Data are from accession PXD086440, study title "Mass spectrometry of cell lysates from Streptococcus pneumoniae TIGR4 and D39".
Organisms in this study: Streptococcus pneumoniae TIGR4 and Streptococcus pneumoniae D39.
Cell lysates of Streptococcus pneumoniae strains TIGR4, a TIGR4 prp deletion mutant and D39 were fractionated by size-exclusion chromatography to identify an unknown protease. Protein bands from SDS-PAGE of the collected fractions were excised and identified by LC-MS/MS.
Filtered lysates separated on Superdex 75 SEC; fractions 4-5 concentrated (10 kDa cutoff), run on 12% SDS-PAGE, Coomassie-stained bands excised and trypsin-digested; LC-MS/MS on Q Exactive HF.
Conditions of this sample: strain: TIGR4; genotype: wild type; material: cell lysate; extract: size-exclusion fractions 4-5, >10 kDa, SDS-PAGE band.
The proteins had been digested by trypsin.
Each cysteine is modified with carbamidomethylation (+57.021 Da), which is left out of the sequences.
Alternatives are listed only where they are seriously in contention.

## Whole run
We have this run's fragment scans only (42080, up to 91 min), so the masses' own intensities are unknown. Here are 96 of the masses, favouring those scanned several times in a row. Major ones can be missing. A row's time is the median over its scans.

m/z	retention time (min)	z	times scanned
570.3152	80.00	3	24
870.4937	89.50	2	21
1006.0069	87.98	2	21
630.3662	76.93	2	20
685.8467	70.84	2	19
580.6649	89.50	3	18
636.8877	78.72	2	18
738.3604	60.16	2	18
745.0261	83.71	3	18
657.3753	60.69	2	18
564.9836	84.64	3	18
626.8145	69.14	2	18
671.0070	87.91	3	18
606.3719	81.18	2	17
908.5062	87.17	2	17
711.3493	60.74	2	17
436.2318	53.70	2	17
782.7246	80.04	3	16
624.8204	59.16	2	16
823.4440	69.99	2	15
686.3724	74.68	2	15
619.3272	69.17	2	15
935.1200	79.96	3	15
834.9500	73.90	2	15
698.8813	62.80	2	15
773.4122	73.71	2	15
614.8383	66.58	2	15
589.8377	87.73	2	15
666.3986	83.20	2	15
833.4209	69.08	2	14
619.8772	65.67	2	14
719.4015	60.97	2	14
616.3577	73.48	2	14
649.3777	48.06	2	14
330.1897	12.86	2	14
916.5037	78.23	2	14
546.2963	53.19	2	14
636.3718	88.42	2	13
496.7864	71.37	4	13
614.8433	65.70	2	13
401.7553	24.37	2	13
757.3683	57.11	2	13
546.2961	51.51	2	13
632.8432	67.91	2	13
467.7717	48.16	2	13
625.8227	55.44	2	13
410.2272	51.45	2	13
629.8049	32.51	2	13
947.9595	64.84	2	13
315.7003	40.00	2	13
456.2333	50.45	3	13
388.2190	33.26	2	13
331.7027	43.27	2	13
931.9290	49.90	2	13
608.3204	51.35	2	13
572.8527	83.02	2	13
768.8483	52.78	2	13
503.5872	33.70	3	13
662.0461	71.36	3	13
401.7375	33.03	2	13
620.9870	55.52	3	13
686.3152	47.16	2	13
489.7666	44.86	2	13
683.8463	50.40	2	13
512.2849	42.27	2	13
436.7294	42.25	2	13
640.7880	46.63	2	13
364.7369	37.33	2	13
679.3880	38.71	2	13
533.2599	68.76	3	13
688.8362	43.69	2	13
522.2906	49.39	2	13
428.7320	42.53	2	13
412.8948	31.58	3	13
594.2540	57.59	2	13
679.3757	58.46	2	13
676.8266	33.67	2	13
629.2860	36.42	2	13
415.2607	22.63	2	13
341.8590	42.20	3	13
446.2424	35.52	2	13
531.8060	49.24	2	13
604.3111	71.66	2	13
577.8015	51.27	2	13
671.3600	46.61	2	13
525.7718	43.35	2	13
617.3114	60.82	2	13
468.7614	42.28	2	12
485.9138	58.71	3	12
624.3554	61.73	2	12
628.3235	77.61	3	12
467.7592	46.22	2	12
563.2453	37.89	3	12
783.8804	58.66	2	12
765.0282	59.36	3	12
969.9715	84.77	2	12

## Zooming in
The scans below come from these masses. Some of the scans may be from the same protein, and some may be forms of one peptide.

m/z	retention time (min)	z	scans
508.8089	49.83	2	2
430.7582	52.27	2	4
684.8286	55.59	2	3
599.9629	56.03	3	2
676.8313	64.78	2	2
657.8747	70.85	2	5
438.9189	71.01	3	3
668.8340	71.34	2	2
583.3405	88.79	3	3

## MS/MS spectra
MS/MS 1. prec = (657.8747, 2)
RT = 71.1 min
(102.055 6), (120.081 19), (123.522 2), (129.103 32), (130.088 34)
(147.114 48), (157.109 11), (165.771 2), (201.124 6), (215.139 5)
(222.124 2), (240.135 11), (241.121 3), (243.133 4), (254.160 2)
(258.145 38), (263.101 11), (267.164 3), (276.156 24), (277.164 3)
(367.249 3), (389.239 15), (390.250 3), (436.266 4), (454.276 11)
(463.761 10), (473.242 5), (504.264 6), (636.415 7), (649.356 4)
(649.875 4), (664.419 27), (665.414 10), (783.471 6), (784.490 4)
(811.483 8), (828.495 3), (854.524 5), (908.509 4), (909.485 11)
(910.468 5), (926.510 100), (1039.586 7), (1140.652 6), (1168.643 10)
Fragment ions: 102.06 immonium E, 120.08 immonium F, 129.10 y1-H2O, 130.09 y1-NH3, 147.11 y1, 201.12 internal-LS, 215.14 internal-IE-CO, 243.13 internal-IE, 254.16 b2, 258.15 y2-H2O, 263.10 internal-FD, 267.16 b5-H2O^2+, 276.16 y2, 367.25 b3, 389.24 y3, 436.27 b4-H2O, 454.28 b4, 463.76 b8^2+, 473.24 internal-PLFD, 504.26 y4, 636.42 a6, 649.36 precursor-NH3^2+, 664.42 b6, 811.48 b7, 908.51 b8-H2O, 909.49 b8-NH3, 926.51 b8, 1039.59 b9, 1140.65 y10-H2O, 1168.64 b10
Proposed peptide: RPLSPLFDIEK (0.99)
From: Ribose-phosphate pyrophosphokinase 1 (prs1, P65239)

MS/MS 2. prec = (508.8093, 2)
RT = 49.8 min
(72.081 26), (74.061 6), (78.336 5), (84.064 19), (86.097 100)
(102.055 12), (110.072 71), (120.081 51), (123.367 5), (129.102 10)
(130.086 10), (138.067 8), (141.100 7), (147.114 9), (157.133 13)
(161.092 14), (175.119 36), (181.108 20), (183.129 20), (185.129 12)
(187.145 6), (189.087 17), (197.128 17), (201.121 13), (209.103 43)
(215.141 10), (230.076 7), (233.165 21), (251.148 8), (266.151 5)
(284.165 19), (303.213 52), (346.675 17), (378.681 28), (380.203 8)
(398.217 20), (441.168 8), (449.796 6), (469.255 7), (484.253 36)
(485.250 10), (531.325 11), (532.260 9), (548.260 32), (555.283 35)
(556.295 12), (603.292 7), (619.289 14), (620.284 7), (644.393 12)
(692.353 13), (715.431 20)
Fragment ions: 74.06 a1, 86.10 immonium L/I, 161.09 a2, 175.12 y1, 189.09 b2, 284.17 b3-H2O, 303.21 y2, 531.33 y4
Proposed peptide: TSIAIIDKR (0.95)
From: Ribose-phosphate pyrophosphokinase 1 (prs1, P65239)

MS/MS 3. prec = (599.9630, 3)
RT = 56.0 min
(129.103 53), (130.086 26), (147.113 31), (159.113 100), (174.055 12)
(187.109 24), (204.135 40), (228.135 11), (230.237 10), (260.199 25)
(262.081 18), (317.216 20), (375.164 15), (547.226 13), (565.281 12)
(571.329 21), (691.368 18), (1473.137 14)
Fragment ions: 129.10 y1-H2O, 130.09 y1-NH3, 147.11 y1, 159.11 y3^2+, 187.11 b2, 204.14 y2, 228.14 internal-NI, 317.22 y3, 691.37 y6
Proposed peptide: SVDKM[+15.9949]NTSEVM[+15.9949]NIIGK (0.90)
From: Ribose-phosphate pyrophosphokinase 1 (prs1, P65239)

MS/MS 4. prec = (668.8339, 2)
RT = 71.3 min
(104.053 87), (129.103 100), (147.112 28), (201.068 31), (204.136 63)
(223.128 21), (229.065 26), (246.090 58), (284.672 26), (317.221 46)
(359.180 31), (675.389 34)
Compared with scan 3, the neutral mass is about 461.21 Da lighter. The peaks in common include scan 3's y1, y2 and y3.
Fragment ions: 104.05 immonium M, 129.10 y1-H2O, 147.11 y1, 204.14 y2, 229.07 b2-NH3, 246.09 b2, 317.22 y3, 675.39 y6
Proposed peptide: MNTSEVMNIIGK (0.90)
From: Ribose-phosphate pyrophosphokinase 1 (prs1, P65239)

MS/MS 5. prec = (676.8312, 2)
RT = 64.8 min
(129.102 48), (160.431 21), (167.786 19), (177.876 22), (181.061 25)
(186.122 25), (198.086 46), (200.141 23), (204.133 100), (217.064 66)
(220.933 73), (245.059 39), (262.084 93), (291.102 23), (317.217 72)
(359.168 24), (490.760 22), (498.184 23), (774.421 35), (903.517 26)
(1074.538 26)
Against scan 4, the neutral mass is about 15.99 Da heavier. The peaks in common include that scan's y2 and y3. Moved by the same mass: scan 4's b2 to 262.08.
Fragment ions: 129.10 y1-H2O, 186.12 y2-H2O, 198.09 b2-CH4SO, 204.13 y2, 245.06 b2-NH3, 262.08 b2, 317.22 y3, 1074.54 y10-NH3
Proposed peptide: M[+15.9949]NTSEVMNIIGK (0.90)
From: Ribose-phosphate pyrophosphokinase 1 (prs1, P65239)

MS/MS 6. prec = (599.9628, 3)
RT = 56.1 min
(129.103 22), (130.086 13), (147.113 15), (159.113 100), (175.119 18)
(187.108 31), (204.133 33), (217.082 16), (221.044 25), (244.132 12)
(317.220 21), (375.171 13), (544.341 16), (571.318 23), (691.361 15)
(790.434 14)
The same precursor as scan 3 and at about the same time. Shared peaks include that scan's b2, y1, y2, y3 and y3^2+.
Fragment ions: 129.10 y1-H2O, 130.09 y1-NH3, 147.11 y1, 159.11 y3^2+, 187.11 b2, 204.13 y2, 217.08 internal-SE, 317.22 y3, 375.17 internal-M[+15.9949]NI, 544.34 y5, 790.43 y7
Proposed peptide: SVDKM[+15.9949]NTSEVM[+15.9949]NIIGK (0.90)
From: Ribose-phosphate pyrophosphokinase 1 (prs1, P65239)

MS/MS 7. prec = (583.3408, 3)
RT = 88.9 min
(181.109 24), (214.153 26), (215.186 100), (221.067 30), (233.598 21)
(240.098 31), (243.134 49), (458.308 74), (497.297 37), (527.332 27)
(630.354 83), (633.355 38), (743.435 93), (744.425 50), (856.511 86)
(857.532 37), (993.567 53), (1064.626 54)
Fragment ions: 243.13 b2, 458.31 y4, 497.30 y9^2+, 630.35 y6, 743.44 y7, 744.43 y14-H2O^2+, 856.51 y8, 993.57 y9, 1064.63 y10
Proposed peptide: IEQISIAHLLGDAIVR (0.90)
From: Ribose-phosphate pyrophosphokinase 1 (prs1, P65239)

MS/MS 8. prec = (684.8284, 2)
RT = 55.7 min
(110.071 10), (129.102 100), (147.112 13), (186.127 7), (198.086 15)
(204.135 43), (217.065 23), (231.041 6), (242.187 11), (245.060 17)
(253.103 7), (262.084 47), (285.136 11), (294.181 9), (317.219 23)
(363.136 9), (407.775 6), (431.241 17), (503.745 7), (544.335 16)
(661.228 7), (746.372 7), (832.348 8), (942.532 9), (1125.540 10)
Relative to scan 5, this peptide measures about 15.99 Da heavier. Recurring here: scan 5's b2, y2 and y3.
Fragment ions: 129.10 y1-H2O, 147.11 y1, 198.09 b2-CH4SO, 204.14 y2, 245.06 b2-NH3, 262.08 b2, 317.22 y3, 363.14 b3, 544.34 y5
Proposed peptide: M[+15.9949]NTSEVM[+15.9949]NIIGK (0.99)
From: Ribose-phosphate pyrophosphokinase 1 (prs1, P65239)

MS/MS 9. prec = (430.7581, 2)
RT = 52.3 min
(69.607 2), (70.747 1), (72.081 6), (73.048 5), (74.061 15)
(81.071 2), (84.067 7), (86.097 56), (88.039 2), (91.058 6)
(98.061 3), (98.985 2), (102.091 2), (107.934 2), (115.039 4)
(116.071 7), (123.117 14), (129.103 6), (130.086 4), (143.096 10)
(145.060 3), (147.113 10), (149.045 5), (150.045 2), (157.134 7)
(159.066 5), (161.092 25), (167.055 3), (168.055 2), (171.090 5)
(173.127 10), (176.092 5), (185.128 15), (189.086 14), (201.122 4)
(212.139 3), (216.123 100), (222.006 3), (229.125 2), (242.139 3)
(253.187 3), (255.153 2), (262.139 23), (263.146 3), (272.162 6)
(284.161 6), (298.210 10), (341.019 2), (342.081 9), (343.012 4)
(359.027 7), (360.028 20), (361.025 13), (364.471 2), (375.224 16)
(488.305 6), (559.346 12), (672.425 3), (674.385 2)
Against scan 2, this peptide measures about 156.10 Da lighter. Shared peaks include scan 2's b2. Moved by the same mass: that scan's y2 to 147.11 (y1 here), y4 to 375.22 (y3 here).
Fragment ions: 74.06 a1, 86.10 immonium L/I, 88.04 immonium D, 129.10 y1-H2O, 130.09 y1-NH3, 147.11 y1, 161.09 a2, 189.09 b2, 262.14 y2, 272.16 internal-SIA, 284.16 b3-H2O, 298.21 internal-IAI, 375.22 y3, 488.31 y4, 559.35 y5, 672.43 y6
Proposed peptide: TSIAIIDK (0.99)
From: Ribose-phosphate pyrophosphokinase 1 (prs1, P65239)

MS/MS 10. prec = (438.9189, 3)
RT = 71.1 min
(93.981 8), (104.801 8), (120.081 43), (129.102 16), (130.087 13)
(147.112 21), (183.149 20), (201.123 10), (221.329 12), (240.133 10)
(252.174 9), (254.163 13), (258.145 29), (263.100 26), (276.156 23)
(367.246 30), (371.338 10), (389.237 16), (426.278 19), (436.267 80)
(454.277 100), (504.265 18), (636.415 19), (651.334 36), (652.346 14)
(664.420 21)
The same neutral mass as scan 1, in a different charge state and at about the same time. Shared peaks include that scan's b2, b3, b4, b6, y1, y2, y3 and y4.
Fragment ions: 120.08 immonium F, 129.10 y1-H2O, 130.09 y1-NH3, 147.11 y1, 201.12 internal-LS, 254.16 b2, 258.15 y2-H2O, 263.10 internal-FD, 276.16 y2, 367.25 b3, 389.24 y3, 426.28 a4, 436.27 b4-H2O, 454.28 b4, 504.27 y4, 636.42 a6, 651.33 y5, 664.42 b6
Proposed peptide: RPLSPLFDIEK (0.99)
From: Ribose-phosphate pyrophosphokinase 1 (prs1, P65239)

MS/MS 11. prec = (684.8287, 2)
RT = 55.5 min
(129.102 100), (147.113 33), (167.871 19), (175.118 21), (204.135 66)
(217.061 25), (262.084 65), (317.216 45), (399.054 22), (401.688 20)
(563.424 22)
The same precursor as scan 8 and at about the same time. Shared peaks include that scan's b2, y1, y2 and y3.
Fragment ions: 129.10 y1-H2O, 147.11 y1, 204.14 y2, 262.08 b2, 317.22 y3
Proposed peptide: M[+15.9949]NTSEVM[+15.9949]NIIGK (0.90)
From: Ribose-phosphate pyrophosphokinase 1 (prs1, P65239)

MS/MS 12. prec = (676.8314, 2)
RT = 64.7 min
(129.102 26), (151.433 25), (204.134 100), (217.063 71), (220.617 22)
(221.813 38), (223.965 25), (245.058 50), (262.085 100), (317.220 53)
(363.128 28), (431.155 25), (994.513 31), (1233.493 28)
The same precursor as scan 5 and at about the same time. Recurring here: that scan's b2, y2 and y3.
Fragment ions: 129.10 y1-H2O, 204.13 y2, 245.06 b2-NH3, 262.09 b2, 317.22 y3, 363.13 b3
Proposed peptide: M[+15.9949]NTSEVMNIIGK (0.90)
From: Ribose-phosphate pyrophosphokinase 1 (prs1, P65239)

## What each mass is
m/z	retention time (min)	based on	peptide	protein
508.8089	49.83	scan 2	TSIAIIDKR	prs1
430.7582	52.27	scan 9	TSIAIIDK	prs1
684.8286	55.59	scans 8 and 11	M[+15.9949]NTSEVM[+15.9949]NIIGK	prs1
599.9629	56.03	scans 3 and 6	SVDKM[+15.9949]NTSEVM[+15.9949]NIIGK	prs1
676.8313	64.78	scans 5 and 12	M[+15.9949]NTSEVMNIIGK	prs1
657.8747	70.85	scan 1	RPLSPLFDIEK	prs1
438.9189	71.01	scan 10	RPLSPLFDIEK	prs1
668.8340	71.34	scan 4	MNTSEVMNIIGK	prs1
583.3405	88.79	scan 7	IEQISIAHLLGDAIVR	prs1

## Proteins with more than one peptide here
- Scans 1, 2, 3, 4, 5, 6, 7, 8, 9, 10, 11 and 12: 6 peptides of Ribose-phosphate pyrophosphokinase 1 (prs1, P65239). These scans cover residues 189-197, 199-214, 290-305 and 310-320 of its 322 residues.